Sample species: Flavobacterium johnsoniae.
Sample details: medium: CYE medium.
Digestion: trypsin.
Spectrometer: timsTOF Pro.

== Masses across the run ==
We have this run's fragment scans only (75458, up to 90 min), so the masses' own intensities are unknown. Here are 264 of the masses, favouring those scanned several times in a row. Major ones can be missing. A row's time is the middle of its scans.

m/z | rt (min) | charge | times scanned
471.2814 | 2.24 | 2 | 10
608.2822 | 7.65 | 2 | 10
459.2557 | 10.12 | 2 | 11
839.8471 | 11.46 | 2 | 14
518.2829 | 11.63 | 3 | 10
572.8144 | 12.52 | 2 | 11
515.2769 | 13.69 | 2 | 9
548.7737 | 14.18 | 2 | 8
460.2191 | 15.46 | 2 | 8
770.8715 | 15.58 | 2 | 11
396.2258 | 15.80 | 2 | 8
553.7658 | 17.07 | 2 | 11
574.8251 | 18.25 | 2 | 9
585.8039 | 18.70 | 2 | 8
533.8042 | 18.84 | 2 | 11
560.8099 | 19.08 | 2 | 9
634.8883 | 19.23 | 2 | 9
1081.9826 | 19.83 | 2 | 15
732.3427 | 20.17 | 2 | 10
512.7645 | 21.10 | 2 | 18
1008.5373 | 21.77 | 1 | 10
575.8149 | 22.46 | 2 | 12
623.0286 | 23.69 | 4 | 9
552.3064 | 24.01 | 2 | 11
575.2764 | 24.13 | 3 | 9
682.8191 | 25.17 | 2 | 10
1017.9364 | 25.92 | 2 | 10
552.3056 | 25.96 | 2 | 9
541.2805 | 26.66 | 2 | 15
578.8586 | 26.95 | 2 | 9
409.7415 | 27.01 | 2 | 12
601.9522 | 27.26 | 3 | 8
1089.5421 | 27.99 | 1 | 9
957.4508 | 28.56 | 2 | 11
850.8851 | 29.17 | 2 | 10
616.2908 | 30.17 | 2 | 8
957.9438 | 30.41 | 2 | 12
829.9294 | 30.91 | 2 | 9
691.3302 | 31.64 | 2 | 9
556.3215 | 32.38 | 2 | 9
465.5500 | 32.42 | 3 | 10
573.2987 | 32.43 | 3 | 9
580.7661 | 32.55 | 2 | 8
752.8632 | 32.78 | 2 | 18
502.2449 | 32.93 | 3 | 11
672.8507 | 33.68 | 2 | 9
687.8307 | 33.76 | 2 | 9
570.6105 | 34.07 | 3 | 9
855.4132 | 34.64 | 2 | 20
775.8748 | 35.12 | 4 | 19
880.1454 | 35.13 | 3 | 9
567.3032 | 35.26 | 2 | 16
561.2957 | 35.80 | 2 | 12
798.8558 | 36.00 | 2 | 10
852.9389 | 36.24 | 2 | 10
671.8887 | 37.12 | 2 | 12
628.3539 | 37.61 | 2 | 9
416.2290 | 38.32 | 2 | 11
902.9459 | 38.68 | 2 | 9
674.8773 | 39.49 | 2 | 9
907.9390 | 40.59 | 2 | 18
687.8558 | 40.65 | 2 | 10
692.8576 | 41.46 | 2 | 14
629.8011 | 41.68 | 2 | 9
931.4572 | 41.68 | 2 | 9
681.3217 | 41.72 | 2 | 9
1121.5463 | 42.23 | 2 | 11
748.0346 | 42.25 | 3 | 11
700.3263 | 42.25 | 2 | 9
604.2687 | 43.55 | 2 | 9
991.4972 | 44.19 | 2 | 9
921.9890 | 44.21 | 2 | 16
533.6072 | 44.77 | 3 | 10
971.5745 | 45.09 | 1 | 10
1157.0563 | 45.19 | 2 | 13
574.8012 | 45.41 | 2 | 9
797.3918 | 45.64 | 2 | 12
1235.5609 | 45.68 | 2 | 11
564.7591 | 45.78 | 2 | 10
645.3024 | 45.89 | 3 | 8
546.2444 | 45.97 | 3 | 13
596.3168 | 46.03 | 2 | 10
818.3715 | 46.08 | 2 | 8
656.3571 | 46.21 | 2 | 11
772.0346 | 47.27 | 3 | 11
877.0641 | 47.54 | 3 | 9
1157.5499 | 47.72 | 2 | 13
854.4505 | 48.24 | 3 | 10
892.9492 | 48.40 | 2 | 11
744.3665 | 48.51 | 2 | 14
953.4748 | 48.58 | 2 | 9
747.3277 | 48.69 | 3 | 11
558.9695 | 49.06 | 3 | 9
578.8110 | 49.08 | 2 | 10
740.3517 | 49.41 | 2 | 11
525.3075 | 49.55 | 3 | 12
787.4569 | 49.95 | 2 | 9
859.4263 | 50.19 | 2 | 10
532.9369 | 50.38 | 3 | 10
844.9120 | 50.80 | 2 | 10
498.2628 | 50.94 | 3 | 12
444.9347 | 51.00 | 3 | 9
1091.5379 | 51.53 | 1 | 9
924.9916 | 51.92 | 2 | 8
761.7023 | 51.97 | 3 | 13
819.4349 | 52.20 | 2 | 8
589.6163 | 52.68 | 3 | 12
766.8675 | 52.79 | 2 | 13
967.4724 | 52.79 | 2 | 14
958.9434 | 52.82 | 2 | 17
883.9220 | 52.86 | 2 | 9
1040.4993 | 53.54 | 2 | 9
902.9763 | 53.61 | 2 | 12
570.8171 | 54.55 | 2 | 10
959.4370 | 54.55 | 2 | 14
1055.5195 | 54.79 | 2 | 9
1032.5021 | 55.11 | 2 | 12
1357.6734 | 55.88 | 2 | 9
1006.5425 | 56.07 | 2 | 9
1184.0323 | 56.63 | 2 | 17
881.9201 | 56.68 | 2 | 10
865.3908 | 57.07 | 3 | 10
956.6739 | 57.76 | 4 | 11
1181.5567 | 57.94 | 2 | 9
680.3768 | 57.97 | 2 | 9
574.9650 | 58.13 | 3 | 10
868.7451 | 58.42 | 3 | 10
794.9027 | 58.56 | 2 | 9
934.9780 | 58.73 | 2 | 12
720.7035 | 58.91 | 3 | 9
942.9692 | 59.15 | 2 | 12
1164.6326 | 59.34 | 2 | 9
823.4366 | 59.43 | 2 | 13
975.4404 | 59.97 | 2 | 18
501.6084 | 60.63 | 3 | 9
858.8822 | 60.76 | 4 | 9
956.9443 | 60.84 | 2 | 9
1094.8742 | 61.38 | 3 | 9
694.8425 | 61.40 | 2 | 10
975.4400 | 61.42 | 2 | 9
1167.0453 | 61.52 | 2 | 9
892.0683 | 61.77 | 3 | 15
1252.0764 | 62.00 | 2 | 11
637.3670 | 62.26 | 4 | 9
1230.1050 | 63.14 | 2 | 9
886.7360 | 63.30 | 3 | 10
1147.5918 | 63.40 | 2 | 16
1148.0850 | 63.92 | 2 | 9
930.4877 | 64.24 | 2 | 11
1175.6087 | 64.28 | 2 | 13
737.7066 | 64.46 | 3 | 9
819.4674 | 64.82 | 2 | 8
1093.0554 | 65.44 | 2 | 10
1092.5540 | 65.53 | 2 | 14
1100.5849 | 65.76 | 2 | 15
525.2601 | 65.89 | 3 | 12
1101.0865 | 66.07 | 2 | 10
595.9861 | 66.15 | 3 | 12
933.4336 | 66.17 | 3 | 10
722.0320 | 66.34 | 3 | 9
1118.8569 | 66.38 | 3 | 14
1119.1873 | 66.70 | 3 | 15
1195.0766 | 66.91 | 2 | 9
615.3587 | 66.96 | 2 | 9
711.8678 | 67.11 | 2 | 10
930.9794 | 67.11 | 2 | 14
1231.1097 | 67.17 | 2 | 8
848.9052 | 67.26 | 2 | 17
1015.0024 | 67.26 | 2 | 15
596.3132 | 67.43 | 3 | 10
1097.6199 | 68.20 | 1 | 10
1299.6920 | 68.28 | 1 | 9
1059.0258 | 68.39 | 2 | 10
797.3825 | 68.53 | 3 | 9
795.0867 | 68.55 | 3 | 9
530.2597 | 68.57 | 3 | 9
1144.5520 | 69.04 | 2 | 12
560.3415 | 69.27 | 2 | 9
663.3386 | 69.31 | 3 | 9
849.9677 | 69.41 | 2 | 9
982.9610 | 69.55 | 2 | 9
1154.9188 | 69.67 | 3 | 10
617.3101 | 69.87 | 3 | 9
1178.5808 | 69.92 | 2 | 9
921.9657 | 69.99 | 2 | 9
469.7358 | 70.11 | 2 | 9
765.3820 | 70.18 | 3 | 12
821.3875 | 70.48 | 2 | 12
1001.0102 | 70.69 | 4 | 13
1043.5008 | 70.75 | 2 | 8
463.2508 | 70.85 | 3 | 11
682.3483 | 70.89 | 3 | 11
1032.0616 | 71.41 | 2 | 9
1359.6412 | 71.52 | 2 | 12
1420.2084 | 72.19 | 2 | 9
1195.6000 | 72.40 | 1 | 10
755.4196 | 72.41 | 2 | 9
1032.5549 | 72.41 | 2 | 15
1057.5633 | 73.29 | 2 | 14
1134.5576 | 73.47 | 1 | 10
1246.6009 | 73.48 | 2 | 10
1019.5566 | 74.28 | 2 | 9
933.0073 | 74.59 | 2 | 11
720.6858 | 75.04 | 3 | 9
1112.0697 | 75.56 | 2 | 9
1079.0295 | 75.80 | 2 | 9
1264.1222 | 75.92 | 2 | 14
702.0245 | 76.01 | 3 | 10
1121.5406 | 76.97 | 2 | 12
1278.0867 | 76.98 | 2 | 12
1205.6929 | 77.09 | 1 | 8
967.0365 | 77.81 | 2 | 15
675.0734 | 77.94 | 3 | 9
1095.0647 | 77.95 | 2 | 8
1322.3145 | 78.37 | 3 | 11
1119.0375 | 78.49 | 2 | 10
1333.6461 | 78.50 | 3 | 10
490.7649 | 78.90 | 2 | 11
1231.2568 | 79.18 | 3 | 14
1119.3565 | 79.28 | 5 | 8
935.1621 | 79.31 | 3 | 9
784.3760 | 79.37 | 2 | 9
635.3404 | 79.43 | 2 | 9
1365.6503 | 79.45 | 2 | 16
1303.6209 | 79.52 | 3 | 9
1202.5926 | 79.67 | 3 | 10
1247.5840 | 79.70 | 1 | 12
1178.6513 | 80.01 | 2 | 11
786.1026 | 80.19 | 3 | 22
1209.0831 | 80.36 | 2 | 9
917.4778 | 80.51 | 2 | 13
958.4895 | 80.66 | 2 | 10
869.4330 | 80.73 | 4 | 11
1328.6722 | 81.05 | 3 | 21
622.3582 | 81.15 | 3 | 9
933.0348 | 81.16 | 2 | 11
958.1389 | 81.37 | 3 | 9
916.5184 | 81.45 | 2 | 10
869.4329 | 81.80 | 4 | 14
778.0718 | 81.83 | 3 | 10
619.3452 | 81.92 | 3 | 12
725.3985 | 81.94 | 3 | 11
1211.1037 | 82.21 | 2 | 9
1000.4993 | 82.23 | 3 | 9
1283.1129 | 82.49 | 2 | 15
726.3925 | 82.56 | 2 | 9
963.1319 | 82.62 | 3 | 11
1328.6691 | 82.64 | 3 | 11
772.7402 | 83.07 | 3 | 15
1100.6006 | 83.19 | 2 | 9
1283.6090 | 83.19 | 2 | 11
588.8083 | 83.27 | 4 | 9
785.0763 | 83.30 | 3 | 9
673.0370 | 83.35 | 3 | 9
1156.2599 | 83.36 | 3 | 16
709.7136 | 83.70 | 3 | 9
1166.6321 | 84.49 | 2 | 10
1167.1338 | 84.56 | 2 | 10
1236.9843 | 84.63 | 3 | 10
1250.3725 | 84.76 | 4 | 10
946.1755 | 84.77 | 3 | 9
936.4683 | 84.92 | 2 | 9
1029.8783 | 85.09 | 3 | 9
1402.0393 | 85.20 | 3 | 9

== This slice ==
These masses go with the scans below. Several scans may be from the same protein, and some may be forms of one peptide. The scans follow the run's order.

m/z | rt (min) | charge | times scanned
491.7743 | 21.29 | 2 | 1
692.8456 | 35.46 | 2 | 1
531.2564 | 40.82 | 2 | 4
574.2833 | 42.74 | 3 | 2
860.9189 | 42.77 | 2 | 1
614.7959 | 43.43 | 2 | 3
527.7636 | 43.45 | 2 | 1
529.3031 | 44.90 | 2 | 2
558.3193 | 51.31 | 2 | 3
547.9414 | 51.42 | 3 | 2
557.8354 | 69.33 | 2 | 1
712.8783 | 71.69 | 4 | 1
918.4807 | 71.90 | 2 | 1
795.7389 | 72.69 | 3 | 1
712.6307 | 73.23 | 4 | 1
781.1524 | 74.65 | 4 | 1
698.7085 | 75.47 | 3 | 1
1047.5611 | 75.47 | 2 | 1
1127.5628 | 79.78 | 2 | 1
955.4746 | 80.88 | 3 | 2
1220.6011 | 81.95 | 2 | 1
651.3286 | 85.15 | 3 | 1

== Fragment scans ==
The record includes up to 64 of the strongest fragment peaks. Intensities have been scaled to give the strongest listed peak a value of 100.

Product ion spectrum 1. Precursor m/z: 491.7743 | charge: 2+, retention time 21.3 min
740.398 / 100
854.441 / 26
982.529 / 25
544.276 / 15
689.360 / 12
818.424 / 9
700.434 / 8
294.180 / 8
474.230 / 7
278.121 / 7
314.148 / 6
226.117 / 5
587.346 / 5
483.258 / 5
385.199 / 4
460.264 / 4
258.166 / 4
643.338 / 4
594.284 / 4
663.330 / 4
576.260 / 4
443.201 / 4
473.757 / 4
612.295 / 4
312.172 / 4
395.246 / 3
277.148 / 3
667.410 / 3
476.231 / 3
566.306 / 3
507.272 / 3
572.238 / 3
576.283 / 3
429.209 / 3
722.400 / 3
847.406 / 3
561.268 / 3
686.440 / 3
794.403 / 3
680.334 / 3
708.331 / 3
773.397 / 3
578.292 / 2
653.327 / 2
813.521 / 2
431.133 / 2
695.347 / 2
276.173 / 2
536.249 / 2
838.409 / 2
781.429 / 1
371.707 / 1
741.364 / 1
Possible sequences:
1) KNPVYSFK: 99%
Source protein: Fused isobutyryl-CoA mutase (icmF, A5FHG1)
What each peak is: y2 +FK = 294.180, y4 +YS = 544.276, y5 +V = 643.338, y6 +P = 740.398, y7 +N = 854.441, b6 = 689.360, b2-NH3 = 226.117, b7-H2O = 818.424, prec-NH3^2+ = 483.258, prec = 982.529

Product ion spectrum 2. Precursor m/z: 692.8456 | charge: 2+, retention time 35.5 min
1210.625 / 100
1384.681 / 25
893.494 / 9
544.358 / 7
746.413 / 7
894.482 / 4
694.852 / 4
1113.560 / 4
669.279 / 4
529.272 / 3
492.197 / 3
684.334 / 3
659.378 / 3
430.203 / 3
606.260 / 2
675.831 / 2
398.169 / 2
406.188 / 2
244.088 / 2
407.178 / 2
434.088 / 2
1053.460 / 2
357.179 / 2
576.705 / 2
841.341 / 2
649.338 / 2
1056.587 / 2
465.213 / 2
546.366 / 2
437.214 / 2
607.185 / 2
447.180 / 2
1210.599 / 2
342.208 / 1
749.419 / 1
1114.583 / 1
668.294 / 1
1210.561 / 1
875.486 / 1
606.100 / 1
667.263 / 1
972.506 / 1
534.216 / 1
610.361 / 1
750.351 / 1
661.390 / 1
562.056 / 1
Possible sequences:
1) SSPGYFSDLQKR: 99%
Source protein: Nickel-dependent hydrogenase, large subunit (Fjoh_3907, A5FD05)
What each peak is: y4 = 544.358, y5 +D = 659.378, y6 +S = 746.413, y7 +F = 893.494, y9 +GY = 1113.560, y10 +P = 1210.625, y11^2+ +S = 649.338, b8 = 841.341, b11 +LQK = 1210.561, y7-H2O = 875.486, prec-NH3^2+ = 684.334, prec = 1384.681, int DLQ = 357.179, int YFS = 398.169, int PGYF = 465.213

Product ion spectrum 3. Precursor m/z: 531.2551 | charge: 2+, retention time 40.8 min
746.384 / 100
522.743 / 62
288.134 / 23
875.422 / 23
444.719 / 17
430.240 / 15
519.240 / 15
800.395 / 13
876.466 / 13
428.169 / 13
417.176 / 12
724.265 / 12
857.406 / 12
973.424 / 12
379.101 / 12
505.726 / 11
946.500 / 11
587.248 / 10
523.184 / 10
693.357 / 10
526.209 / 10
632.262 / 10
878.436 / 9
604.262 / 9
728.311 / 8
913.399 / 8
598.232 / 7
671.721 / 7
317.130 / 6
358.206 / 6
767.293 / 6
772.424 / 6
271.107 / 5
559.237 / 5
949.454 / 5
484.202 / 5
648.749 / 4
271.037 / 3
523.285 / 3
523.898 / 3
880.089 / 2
Possible sequences:
1) WETNTWPK: 98%
Source protein: Nickel-dependent hydrogenase, large subunit (Fjoh_3907, A5FD05)
What each peak is: y3 +WPK = 430.240, y6 +TNT = 746.384, y7 +E = 875.422, b3 +WET = 417.176, b5 +NT = 632.262, y7-H2O = 857.406, a2 = 288.134, prec-NH3^2+ = 522.743

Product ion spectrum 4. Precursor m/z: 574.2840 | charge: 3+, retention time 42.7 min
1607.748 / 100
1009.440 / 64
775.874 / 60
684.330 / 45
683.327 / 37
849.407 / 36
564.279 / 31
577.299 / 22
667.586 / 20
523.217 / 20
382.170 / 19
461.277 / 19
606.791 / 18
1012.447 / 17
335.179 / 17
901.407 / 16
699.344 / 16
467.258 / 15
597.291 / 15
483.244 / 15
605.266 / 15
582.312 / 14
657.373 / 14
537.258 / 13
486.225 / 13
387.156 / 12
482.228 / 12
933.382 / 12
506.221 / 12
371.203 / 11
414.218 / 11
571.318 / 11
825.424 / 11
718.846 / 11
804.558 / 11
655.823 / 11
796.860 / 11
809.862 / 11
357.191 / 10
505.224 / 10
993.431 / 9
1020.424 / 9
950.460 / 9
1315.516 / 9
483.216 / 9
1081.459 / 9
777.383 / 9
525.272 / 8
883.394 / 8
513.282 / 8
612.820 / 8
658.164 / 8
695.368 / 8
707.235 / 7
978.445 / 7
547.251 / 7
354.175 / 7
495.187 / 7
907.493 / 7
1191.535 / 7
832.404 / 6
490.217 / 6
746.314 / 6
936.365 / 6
Possible sequences:
1) IGNAGVSIC[Carbamidomethyl]C[Carbamidomethyl]LDDAKK: 90%
Source protein: Fused isobutyryl-CoA mutase (icmF, A5FHG1)
What each peak is: y7 = 849.407, y8 +C[Carbamidomethyl] = 1009.440, y8^2+ = 505.224, y12^2+ = 683.327, y13^2+ +A = 718.846, y14^2+ +N = 775.874, y15 +G = 1607.748, b8-NH3 = 695.368

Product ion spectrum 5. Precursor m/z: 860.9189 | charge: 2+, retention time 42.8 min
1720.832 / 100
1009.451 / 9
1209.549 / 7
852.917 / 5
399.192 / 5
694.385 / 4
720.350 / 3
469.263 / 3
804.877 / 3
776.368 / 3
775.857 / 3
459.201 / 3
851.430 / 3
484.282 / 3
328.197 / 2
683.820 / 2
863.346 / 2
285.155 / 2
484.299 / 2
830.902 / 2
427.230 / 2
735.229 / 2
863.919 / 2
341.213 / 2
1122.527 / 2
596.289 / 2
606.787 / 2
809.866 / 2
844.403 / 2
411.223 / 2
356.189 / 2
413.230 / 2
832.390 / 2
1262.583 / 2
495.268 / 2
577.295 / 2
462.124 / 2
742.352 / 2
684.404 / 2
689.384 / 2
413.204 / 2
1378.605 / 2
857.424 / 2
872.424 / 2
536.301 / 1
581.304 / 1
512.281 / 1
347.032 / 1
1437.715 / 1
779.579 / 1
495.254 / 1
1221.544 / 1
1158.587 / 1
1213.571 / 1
Possible sequences:
1) IGNAGVSIC[Carbamidomethyl]C[Carbamidomethyl]LDDAKK: 99%
Source protein: Fused isobutyryl-CoA mutase (icmF, A5FHG1)
What each peak is: y6 = 689.384, y8 +C[Carbamidomethyl]C[Carbamidomethyl] = 1009.451, y9 +I = 1122.527, y10 +S = 1209.549, y14^2+ = 775.857, b3 +IGN = 285.155, b4 +A = 356.189, b6 +GV = 512.281, b9 +SIC[Carbamidomethyl] = 872.424, y7-NH3 = 832.390, y10-H2O^2+ = 596.289, b6-NH3 = 495.254, b7-H2O = 581.304, b8-H2O = 694.385, a4 = 328.197, prec = 1720.832

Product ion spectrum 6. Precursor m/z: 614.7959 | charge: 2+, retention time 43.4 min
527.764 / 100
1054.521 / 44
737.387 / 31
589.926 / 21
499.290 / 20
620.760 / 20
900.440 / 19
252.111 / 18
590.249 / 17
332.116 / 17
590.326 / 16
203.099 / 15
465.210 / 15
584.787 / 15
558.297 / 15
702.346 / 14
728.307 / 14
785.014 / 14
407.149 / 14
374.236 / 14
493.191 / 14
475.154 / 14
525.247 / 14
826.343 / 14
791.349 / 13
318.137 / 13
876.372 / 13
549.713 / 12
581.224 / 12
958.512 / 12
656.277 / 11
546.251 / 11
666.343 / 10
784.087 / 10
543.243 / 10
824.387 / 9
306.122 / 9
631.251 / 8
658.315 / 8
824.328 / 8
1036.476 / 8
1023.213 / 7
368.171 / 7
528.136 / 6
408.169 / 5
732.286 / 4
Compared with scan 2, this peptide measures about 156.10 Da lighter. Moved by the same mass: that scan's y6 to 590.326 (y5 here), y7 to 737.387 (y6 here), y10 to 1054.521 (y9 here).
Possible sequences:
1) SSPGYFSDLQK: 90%
Source protein: Nickel-dependent hydrogenase, large subunit (Fjoh_3907, A5FD05)
What each peak is: y5 = 590.326, y6 +F = 737.387, y7 +Y = 900.440, y9 +PG = 1054.521, y9^2+ = 527.764, int PGYF = 465.210

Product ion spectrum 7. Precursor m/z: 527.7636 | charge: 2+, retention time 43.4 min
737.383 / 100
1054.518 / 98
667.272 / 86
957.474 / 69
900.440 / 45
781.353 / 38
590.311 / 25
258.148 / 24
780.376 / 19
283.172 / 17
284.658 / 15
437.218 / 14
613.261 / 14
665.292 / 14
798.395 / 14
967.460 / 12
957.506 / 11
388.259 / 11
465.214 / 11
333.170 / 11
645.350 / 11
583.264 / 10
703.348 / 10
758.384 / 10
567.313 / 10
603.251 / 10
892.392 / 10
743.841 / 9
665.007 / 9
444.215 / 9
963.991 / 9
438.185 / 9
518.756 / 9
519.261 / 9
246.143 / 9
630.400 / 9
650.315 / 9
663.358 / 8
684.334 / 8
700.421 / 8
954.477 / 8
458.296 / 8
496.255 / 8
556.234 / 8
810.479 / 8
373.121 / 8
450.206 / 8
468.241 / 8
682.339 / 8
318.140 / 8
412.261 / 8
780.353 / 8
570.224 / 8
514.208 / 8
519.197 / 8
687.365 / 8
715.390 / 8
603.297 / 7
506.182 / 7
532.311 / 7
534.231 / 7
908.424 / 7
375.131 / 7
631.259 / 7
Possible sequences:
1) PGYFSDLQK: 99%
Source protein: Nickel-dependent hydrogenase, large subunit (Fjoh_3907, A5FD05)
What each peak is: y3 +LQK = 388.259, y5 +SD = 590.311, y6 +F = 737.383, y7 +Y = 900.440, y8 +G = 957.474, b3 +PGY = 318.140, b4 +F = 465.214, b6 +SD = 667.272, b7 +L = 780.353, b8 +Q = 908.424, y2-NH3 = 258.148, b5-H2O = 534.231, a4 = 437.218, prec-H2O^2+ = 518.756, prec = 1054.518, prec-H2O^2+ iso1 = 519.261

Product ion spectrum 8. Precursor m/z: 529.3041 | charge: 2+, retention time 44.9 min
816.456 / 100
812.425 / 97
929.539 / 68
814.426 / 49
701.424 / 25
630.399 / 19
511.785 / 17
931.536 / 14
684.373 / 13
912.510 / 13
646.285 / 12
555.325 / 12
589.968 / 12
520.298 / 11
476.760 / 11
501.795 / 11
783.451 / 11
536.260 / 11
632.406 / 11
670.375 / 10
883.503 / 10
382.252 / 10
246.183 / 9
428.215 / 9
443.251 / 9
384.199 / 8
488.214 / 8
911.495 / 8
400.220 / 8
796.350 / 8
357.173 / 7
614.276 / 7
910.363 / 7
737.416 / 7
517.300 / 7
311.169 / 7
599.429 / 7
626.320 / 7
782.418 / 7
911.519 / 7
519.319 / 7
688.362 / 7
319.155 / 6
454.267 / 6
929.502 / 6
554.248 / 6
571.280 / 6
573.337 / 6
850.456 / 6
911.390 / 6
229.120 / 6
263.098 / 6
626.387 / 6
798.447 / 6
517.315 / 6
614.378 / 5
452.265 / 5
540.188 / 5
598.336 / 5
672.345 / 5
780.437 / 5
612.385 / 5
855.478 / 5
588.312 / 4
Possible sequences:
1) GALDALRDVK: 99%
Source protein: Fused isobutyryl-CoA mutase (icmF, A5FHG1)
What each peak is: y2 +VK = 246.183, y4 +RD = 517.315, y5 +L = 630.399, y6 +A = 701.424, y7 +D = 816.456, y8 +L = 929.539, b4 = 357.173, b5 +A = 428.215, b8 +LRD = 812.425, b9 +V = 911.495, y5-H2O = 612.385, y7-H2O = 798.447, y7-NH3^2+ = 400.220, y8-H2O = 911.519, y8-NH3 = 912.510, a9 = 883.503, prec-H2O^2+ = 520.298, int LD = 229.120

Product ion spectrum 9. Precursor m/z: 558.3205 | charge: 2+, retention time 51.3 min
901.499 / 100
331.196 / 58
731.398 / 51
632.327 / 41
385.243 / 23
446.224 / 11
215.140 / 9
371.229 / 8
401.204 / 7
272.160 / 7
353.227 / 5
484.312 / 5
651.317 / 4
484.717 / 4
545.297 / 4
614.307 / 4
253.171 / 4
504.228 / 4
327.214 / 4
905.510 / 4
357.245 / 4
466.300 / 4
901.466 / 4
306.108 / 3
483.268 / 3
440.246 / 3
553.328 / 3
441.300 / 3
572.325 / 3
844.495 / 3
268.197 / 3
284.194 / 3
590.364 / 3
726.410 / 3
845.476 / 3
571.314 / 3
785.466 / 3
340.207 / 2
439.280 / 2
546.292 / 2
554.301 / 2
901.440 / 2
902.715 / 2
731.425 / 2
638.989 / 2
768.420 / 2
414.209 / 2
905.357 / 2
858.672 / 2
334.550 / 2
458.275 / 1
Possible sequences:
1) TIGLVSVDPSK: 99%
Source protein: Fused isobutyryl-CoA mutase (icmF, A5FHG1)
What each peak is: y3 +PSK = 331.196, y4 +D = 446.224, y5 +V = 545.297, y6 +S = 632.327, y7 +V = 731.398, y9 +GL = 901.499, b2 +TI = 215.140, b3 +G = 272.160, b4 +L = 385.243, b5 +V = 484.312, y6-H2O = 614.307, b5-H2O = 466.300, b6-H2O = 553.328, int VSVD = 401.204

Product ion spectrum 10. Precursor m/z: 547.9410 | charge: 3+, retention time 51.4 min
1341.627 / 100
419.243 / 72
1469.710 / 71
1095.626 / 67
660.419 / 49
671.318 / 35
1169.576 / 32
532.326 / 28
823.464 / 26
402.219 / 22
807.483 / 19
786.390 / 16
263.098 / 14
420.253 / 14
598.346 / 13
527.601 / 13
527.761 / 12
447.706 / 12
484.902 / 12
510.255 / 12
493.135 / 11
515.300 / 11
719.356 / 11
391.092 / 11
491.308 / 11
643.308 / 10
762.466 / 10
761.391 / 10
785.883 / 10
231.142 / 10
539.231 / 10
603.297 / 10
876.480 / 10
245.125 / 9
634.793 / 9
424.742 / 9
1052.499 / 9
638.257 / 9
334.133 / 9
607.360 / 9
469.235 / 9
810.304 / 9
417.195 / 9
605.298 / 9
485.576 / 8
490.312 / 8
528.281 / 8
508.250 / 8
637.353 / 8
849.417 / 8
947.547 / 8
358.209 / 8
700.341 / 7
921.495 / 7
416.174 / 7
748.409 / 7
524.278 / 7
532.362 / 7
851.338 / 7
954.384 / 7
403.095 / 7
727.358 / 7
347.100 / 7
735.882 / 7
Possible sequences:
1) ATKGDDC[Carbamidomethyl]SFKLPFR: 99%
Source protein: Predicted collagenase (Porphyromonas type) MEROPS family U32 (Fjoh_0903, A5FLH8)
What each peak is: y3 +PFR = 419.243, y4 +L = 532.326, y5 +K = 660.419, y6 +F = 807.483, y9 +DC[Carbamidomethyl]S = 1169.576, y11 +GD = 1341.627, y11^2+ = 671.318, y12 +K = 1469.710, y13^2+ +T = 785.883, b4 = 358.209, y3-NH3 = 402.219, y4-NH3 = 515.300, int DDC[Carbamidomethyl] = 391.092, y13^2+ iso1 = 786.390

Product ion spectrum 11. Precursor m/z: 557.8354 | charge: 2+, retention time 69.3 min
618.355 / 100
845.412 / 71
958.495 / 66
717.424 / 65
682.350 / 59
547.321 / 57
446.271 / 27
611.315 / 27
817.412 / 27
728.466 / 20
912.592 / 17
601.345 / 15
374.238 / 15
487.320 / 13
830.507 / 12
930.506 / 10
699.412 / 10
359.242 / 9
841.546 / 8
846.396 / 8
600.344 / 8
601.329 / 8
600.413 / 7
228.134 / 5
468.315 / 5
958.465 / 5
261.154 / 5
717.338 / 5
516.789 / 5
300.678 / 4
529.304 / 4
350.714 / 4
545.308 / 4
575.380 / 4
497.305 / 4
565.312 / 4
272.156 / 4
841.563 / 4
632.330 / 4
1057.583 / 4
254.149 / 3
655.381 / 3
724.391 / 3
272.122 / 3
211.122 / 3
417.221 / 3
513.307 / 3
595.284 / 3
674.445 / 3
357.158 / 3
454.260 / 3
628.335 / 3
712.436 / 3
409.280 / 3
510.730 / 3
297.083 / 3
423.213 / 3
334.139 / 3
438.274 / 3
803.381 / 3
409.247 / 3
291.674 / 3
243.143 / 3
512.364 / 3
Possible sequences:
1) AMAIQLIINK: 90%
Source protein: Fused isobutyryl-CoA mutase (icmF, A5FHG1)
What each peak is: y2 +NK = 261.154, y3 +I = 374.238, y4 +I = 487.320, y5 +L = 600.413, y6 +Q = 728.466, y7 +I = 841.546, y8 +A = 912.592, y2-H2O = 243.143, b6-NH3 = 611.315

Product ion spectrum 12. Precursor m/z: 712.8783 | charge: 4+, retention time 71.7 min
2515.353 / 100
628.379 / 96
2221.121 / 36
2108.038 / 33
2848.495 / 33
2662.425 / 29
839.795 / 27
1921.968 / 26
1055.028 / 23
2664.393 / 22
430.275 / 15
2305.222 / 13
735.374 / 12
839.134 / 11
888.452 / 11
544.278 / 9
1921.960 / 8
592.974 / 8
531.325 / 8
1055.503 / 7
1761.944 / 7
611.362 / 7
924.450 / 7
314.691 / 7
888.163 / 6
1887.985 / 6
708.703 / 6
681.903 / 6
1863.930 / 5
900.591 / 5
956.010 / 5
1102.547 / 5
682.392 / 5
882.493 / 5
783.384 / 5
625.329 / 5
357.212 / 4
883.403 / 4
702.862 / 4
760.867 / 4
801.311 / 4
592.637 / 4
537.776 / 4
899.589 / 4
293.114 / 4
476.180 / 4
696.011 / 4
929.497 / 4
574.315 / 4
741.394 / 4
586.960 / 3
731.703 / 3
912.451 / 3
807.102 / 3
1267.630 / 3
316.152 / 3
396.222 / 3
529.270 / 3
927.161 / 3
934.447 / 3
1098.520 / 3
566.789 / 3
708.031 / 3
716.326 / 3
Possible sequences:
1) ADFPIGDKLN[Deamidated]GEIDHIENKIPTAIAR: 75%
2) ADFPIGDKLNGEIDHIEN[Deamidated]KIPTAIAR: 10%
Localization is not certain.
Source protein: Fused isobutyryl-CoA mutase (icmF, A5FHG1)
What each peak is under the best match: y4 = 430.275, y5 +T = 531.325, y6 +P = 628.379, y6^2+ = 314.691, y12^2+ = 681.903, y21 = 2305.222, y23 +PI = 2515.353, y24 +F = 2662.425, b5 = 544.278, b7 +GD = 716.326, b19 = 2108.038, b20 +I = 2221.121, b10-NH3 = 1055.503, b17-H2O^2+ = 924.450, b20-NH3^2+ = 1102.547, prec = 2848.495, int DKL = 357.212

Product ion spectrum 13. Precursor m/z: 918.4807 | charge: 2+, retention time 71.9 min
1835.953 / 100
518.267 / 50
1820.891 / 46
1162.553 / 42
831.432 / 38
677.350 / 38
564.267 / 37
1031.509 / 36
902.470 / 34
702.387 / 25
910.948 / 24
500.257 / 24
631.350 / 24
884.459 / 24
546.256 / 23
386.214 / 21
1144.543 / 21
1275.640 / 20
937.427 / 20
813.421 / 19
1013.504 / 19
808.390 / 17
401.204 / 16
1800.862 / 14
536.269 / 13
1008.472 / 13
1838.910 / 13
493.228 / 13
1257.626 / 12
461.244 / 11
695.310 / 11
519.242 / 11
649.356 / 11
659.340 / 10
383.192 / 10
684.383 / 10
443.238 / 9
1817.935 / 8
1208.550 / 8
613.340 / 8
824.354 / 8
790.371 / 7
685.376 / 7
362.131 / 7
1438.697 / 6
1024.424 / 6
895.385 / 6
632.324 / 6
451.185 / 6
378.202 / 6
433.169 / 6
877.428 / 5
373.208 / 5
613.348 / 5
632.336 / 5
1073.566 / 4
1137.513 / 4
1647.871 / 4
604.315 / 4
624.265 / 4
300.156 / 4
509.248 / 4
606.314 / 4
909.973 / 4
Possible sequences:
1) STVNFTIDDLKEIANR: 60%
Source protein: Predicted collagenase (Porphyromonas type) MEROPS family U32 (Fjoh_0903, A5FLH8), if the peptide is right
What each peak is: y9 = 1073.566, y14 = 1647.871, b15^2+ = 831.432, prec-NH3^2+ = 909.973, prec = 1835.953

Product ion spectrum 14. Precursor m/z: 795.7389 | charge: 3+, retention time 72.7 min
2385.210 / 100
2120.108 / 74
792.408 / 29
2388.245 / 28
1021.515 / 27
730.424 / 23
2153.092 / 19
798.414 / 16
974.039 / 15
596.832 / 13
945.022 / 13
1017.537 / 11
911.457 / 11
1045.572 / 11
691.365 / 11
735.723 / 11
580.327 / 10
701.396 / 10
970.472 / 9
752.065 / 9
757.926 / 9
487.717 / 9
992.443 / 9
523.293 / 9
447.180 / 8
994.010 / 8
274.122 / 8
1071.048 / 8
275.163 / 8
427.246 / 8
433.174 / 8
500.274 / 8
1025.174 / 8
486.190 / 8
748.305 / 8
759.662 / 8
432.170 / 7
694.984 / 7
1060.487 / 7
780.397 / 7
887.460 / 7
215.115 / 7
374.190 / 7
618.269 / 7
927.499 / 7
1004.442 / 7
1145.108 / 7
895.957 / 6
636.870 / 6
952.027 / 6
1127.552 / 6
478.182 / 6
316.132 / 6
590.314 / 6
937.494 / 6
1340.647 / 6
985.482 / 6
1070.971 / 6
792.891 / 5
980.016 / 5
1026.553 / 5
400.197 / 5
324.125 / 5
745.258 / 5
Possible sequences:
1) MLVGYASGREEFKDIVDGALSK: 90%
Source protein: Nickel-dependent hydrogenase, large subunit (Fjoh_3907, A5FD05)
What each peak is: y6 = 590.314, y10 = 1045.572, y10^2+ = 523.293, y11^2+ +F = 596.832, y17^2+ = 911.457, y19^2+ +GY = 1021.515, y20^2+ +V = 1071.048, y21^3+ +L = 752.065, b12 = 1340.647, prec = 2385.210

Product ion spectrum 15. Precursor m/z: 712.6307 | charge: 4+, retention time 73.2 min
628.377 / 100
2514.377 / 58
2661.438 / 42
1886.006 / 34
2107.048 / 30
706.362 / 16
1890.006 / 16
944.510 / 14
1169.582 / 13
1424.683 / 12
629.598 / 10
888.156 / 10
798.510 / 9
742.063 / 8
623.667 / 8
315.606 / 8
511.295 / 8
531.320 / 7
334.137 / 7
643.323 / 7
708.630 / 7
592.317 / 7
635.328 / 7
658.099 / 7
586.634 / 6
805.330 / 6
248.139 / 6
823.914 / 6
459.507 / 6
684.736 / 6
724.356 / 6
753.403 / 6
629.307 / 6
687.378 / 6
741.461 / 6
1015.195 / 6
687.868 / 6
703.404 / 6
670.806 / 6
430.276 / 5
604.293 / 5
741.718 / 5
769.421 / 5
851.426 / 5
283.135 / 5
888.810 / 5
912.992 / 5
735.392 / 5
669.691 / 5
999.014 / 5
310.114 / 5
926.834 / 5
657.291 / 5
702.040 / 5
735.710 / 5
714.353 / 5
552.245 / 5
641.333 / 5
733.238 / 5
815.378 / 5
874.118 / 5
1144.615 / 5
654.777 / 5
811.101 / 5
Possible sequences:
1) ADFPIGDKLNGEIDHIENKIPTAIAR: 90%
Source protein: Fused isobutyryl-CoA mutase (icmF, A5FHG1)
What each peak is: y4 = 430.276, y5 +T = 531.320, y6 +P = 628.377, y7 +I = 741.461, y23 = 2514.377, y24 +F = 2661.438, b3 +ADF = 334.137, b12^2+ = 629.307, b19 = 2107.048

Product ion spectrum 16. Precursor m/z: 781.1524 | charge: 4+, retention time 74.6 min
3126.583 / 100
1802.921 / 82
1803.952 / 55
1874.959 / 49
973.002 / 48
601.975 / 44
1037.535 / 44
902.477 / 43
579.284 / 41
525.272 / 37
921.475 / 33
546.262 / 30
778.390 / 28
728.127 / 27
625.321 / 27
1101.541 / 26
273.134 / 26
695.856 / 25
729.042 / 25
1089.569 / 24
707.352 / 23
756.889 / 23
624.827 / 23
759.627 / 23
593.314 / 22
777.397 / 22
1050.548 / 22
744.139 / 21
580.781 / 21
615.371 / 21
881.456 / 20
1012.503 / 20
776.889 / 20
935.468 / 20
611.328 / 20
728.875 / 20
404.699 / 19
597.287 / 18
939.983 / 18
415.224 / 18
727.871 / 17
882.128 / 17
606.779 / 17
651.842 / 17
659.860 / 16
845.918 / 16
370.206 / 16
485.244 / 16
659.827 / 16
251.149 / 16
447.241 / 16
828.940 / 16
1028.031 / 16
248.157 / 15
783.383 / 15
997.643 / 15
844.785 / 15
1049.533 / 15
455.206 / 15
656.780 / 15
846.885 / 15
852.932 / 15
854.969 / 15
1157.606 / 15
Possible sequences:
1) VNEHLNTLQQAAIKNENLFDHLMEATK: 99%
Source protein: Fused isobutyryl-CoA mutase (icmF, A5FHG1)
What each peak is: y2 +TK = 248.157, y5 +MEA = 579.284, y9^2+ = 546.262, y11^2+ +NL = 659.827, y15 = 1802.921, y16^3+ +A = 625.321, y17^2+ +A = 973.002, y20^2+ +LQQ = 1157.606, y23^3+ +LNT = 881.456, y25^4+ +EH = 727.871, b5 = 593.314, b6 +N = 707.352, b7^2+ +T = 404.699, b8 +L = 921.475, b9 +Q = 1049.533, b9^2+ = 525.272, b11^2+ +QA = 624.827, b16 = 1803.952, b16^2+ = 902.477, b16^3+ = 601.975, b19^2+ +NLF = 1089.569, y18-H2O^2+ = 1028.031, b10-NH3^2+ = 580.781, b15-H2O^2+ = 828.940, prec-NH3^4+ = 776.889, int HL = 251.149, int LQQ = 370.206, y25^4+ iso1 = 728.127

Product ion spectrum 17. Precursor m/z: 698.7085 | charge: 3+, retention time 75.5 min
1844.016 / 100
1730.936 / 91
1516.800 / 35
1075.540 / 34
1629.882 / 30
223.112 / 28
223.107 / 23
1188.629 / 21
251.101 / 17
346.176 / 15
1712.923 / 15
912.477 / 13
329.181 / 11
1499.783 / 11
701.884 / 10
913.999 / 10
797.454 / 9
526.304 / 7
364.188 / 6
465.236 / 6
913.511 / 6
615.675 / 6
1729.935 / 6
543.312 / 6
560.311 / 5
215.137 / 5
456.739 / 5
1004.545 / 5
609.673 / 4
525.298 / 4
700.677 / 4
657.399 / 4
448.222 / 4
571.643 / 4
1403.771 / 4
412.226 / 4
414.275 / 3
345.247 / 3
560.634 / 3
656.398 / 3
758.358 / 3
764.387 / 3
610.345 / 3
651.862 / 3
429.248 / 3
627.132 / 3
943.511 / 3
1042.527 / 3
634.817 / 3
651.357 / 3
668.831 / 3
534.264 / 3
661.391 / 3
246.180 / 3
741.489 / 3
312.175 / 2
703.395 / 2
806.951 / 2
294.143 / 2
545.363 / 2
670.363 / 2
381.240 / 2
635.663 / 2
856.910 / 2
Possible sequences:
1) SYLTLNTIIYDHDLSVVK: 99%
Source protein: Predicted collagenase (Porphyromonas type) MEROPS family U32 (Fjoh_0903, A5FLH8)
What each peak is: y2 +VK = 246.180, y3 +V = 345.247, y5 +LS = 545.363, y7 +HD = 797.454, y8 +D = 912.477, y8^2+ = 456.739, y9 +Y = 1075.540, y10 +I = 1188.629, y11^2+ +I = 651.357, y12^2+ +T = 701.884, y13 +N = 1516.800, y14 +L = 1629.882, y15 +T = 1730.936, y16 +L = 1844.016, b2 +SY = 251.101, b3 +L = 364.188, b4 +T = 465.236, y4-H2O = 414.275, y8-NH3^2+ = 448.222, y13-NH3 = 1499.783, y15-H2O = 1712.923, y16-H2O^2+ = 913.511, y16-NH3^2+ = 913.999, b3-H2O = 346.176, b5-H2O = 560.311, a2 = 223.107, int LT = 215.137, int TLN = 329.181, y11^2+ iso1 = 651.862

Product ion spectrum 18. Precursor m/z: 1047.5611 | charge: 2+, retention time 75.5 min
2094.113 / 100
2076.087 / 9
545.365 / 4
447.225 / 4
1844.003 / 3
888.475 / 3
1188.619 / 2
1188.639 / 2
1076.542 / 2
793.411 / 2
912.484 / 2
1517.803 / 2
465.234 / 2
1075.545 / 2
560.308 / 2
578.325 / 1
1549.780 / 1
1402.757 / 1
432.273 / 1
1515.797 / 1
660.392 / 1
The same neutral mass as scan 17, at another charge and at about the same time. Recurring here: that scan's b4, y5, y8, y9, y10 and y16.
Possible sequences:
1) SYLTLNTIIYDHDLSVVK: 99%
Source protein: Predicted collagenase (Porphyromonas type) MEROPS family U32 (Fjoh_0903, A5FLH8)
What each peak is: y5 = 545.365, y6 +D = 660.392, y8 +DH = 912.484, y9 +Y = 1075.545, y10 +I = 1188.619, y12 +TI = 1402.757, y16 = 1844.003, b4 = 465.234, b5 +L = 578.325, b7 +NT = 793.411, b13 = 1549.780, b4-H2O = 447.225, b5-H2O = 560.308, b8-H2O = 888.475, prec = 2094.113, y9 iso1 = 1076.542

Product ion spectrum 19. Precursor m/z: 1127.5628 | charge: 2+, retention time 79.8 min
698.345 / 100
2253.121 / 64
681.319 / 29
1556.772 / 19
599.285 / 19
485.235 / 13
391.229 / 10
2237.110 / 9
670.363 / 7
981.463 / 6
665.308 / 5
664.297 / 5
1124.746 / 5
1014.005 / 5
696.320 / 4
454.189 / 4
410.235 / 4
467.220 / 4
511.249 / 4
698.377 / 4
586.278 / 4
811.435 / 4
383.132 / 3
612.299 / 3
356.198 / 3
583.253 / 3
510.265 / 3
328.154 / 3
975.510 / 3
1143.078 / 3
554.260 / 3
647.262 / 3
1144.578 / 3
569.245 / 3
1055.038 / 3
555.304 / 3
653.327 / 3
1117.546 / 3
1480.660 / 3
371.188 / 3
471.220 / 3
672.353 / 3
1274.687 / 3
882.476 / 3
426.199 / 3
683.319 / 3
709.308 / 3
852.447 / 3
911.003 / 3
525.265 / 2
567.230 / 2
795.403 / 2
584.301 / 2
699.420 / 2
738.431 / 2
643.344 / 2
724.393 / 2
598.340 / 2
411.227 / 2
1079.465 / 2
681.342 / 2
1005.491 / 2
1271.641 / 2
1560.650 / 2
Possible sequences:
1) NLQENVPGEFPFASGLYPFK: 99%
Source protein: Fused isobutyryl-CoA mutase (icmF, A5FHG1)
What each peak is: y3 +PFK = 391.229, y6 +GLY = 724.393, y7 +S = 811.435, y8 +A = 882.476, y14 = 1556.772, y18^2+ = 1014.005, b3 +NLQ = 356.198, b4 +E = 485.235, b5 +N = 599.285, b6 +V = 698.345, b7 +P = 795.403, b9 +GE = 981.463, y18-NH3^2+ = 1005.491, b4-H2O = 467.220, b6-NH3 = 681.319, int QENV = 471.220

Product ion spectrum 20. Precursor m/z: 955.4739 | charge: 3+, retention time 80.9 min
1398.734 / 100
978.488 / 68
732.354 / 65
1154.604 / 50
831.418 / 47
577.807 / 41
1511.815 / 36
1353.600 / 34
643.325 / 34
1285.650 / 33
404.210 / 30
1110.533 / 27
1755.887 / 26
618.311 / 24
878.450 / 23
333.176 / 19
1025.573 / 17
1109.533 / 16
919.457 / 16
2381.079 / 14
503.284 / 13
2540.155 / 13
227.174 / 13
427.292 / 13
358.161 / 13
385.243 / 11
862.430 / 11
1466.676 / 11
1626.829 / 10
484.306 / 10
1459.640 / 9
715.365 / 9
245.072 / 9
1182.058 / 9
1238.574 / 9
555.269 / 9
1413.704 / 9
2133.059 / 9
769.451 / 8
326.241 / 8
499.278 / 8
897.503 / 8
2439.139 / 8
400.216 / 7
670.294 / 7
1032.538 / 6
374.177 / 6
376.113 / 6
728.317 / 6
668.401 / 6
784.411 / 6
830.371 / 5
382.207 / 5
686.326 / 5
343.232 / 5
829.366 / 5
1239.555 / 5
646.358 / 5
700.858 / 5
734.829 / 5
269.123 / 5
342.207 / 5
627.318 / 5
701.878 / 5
Possible sequences:
1) ILVTGPSTGAQEMIIDEMFVNDVAGEK: 99%
Source protein: Predicted collagenase (Porphyromonas type) MEROPS family U32 (Fjoh_0903, A5FLH8)
What each peak is: y3 +GEK = 333.176, y4 +A = 404.210, y5 +V = 503.284, y6 +D = 618.311, y7 +N = 732.354, y8 +V = 831.418, y9 +F = 978.488, y10 +M = 1109.533, y10^2+ = 555.269, y11 +E = 1238.574, y12 +D = 1353.600, y13 +I = 1466.676, y22 = 2381.079, b2 +IL = 227.174, b3 +V = 326.241, b4 +T = 427.292, b5 +G = 484.306, b7 +PS = 668.401, b8 +T = 769.451, b10 +GA = 897.503, b11 +Q = 1025.573, b12 +E = 1154.604, b13 +M = 1285.650, b14 +I = 1398.734, b15 +I = 1511.815, b16 +D = 1626.829, b17 +E = 1755.887, b20 +MFV = 2133.059, y7-NH3^2+ = 358.161, y22-H2O^2+ = 1182.058, int EMI = 374.177

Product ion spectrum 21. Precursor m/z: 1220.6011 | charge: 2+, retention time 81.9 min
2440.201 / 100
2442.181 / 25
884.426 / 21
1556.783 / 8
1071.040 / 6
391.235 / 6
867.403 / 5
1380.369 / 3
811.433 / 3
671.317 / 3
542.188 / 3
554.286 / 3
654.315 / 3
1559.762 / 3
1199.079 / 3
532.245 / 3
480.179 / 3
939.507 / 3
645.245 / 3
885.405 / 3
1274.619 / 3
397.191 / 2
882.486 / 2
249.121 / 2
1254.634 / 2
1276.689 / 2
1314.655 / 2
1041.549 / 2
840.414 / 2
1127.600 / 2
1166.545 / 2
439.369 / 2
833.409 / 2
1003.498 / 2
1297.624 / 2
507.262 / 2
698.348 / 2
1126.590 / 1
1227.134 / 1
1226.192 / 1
Relative to scan 19, this peptide measures about 186.08 Da heavier. The peaks in common include scan 19's y3, y7, y8 and y14. Shifted by that mass: that scan's b4 to 671.317 (b5 here), b6 to 884.426 (b7 here).
Possible sequences:
1) WNLQENVPGEFPFASGLYPFK: 90%
Source protein: Fused isobutyryl-CoA mutase (icmF, A5FHG1)
What each peak is: y3 +PFK = 391.235, y7 = 811.433, y8 +A = 882.486, y10 +PF = 1126.590, y14 = 1556.783, b5 = 671.317, b7 +NV = 884.426, b3-NH3 = 397.191, b7-NH3 = 867.403, prec = 2440.201

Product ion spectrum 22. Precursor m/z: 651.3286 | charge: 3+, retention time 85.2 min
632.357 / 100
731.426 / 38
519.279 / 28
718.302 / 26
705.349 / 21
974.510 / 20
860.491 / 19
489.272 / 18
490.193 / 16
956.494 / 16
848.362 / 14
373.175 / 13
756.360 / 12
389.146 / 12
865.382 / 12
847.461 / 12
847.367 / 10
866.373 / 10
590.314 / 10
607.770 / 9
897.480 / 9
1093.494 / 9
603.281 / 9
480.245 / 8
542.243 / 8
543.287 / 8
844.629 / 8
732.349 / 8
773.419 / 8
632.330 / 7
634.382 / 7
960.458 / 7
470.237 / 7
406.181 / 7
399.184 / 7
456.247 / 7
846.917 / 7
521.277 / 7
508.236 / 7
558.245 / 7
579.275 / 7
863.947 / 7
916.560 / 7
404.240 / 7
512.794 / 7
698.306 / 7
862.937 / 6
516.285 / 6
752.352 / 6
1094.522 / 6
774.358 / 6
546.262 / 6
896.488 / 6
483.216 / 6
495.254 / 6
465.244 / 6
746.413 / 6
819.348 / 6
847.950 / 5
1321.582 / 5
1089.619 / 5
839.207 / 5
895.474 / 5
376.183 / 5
Possible sequences:
1) DLC[Carbamidomethyl]TLDFLDQVIDSGIK: 99%
Source protein: Predicted collagenase (Porphyromonas type) MEROPS family U32 (Fjoh_0903, A5FLH8)
What each peak is: y5 = 519.279, y6 +I = 632.357, y7 +V = 731.426, y9 +DQ = 974.510, b3 +DLC[Carbamidomethyl] = 389.146, b4 +T = 490.193, b5 +L = 603.281, b6 +D = 718.302, b9 +FLD = 1093.494, y9-H2O = 956.494, b7-H2O = 847.367, int LDF = 376.183, int LDFL = 489.272

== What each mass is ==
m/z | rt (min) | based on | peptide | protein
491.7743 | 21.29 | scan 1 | KNPVYSFK | icmF
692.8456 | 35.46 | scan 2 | SSPGYFSDLQKR | Nickel-dependent hydrogenase, large subunit (A5FD05)
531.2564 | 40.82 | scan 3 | WETNTWPK | Nickel-dependent hydrogenase, large subunit (A5FD05)
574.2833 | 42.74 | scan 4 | IGNAGVSIC[Carbamidomethyl]C[Carbamidomethyl]LDDAKK | icmF
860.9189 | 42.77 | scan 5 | IGNAGVSIC[Carbamidomethyl]C[Carbamidomethyl]LDDAKK | icmF
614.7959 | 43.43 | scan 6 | SSPGYFSDLQK | Nickel-dependent hydrogenase, large subunit (A5FD05)
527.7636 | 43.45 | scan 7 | PGYFSDLQK | Nickel-dependent hydrogenase, large subunit (A5FD05)
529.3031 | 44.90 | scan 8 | GALDALRDVK | icmF
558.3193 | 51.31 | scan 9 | TIGLVSVDPSK | icmF
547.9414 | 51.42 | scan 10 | ATKGDDC[Carbamidomethyl]SFKLPFR | Predicted collagenase (Porphyromonas type) MEROPS family U32 (A5FLH8)
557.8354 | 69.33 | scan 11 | AMAIQLIINK | icmF
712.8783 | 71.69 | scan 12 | ADFPIGDKLN[Deamidated]GEIDHIENKIPTAIAR (site uncertain) | icmF
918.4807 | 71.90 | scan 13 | STVNFTIDDLKEIANR (uncertain) | Predicted collagenase (Porphyromonas type) MEROPS family U32 (A5FLH8), if the peptide is right
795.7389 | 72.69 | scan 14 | MLVGYASGREEFKDIVDGALSK | Nickel-dependent hydrogenase, large subunit (A5FD05)
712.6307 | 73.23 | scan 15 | ADFPIGDKLNGEIDHIENKIPTAIAR | icmF
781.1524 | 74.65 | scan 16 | VNEHLNTLQQAAIKNENLFDHLMEATK | icmF
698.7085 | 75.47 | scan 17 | SYLTLNTIIYDHDLSVVK | Predicted collagenase (Porphyromonas type) MEROPS family U32 (A5FLH8)
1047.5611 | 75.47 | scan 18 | SYLTLNTIIYDHDLSVVK | Predicted collagenase (Porphyromonas type) MEROPS family U32 (A5FLH8)
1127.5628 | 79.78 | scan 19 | NLQENVPGEFPFASGLYPFK | icmF
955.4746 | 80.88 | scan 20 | ILVTGPSTGAQEMIIDEMFVNDVAGEK | Predicted collagenase (Porphyromonas type) MEROPS family U32 (A5FLH8)
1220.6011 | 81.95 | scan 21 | WNLQENVPGEFPFASGLYPFK | icmF
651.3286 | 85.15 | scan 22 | DLC[Carbamidomethyl]TLDFLDQVIDSGIK | Predicted collagenase (Porphyromonas type) MEROPS family U32 (A5FLH8)

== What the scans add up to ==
- Scans 1, 4, 5, 8, 9, 11, 12, 15, 16, 19 and 21: 9 peptides of Fused isobutyryl-CoA mutase (icmF, A5FHG1). These scans cover residues 143-168, 228-238, 349-358, 533-540, 577-597, 656-671, 971-980 and 1098-1124 of its 1146 residues.
- Scans 2, 3, 6, 7 and 14: 5 peptides of Nickel-dependent hydrogenase, large subunit (Fjoh_3907, A5FD05). These scans cover residues 143-154, 392-413 and 466-473 of its 578 residues.
- Scans 10, 17, 18, 20 and 22: 4 peptides of Predicted collagenase (Porphyromonas type) MEROPS family U32 (Fjoh_0903, A5FLH8). These scans cover residues 66-83, 235-251 and 360-400 of its 413 residues. Scan 13 may belong here too.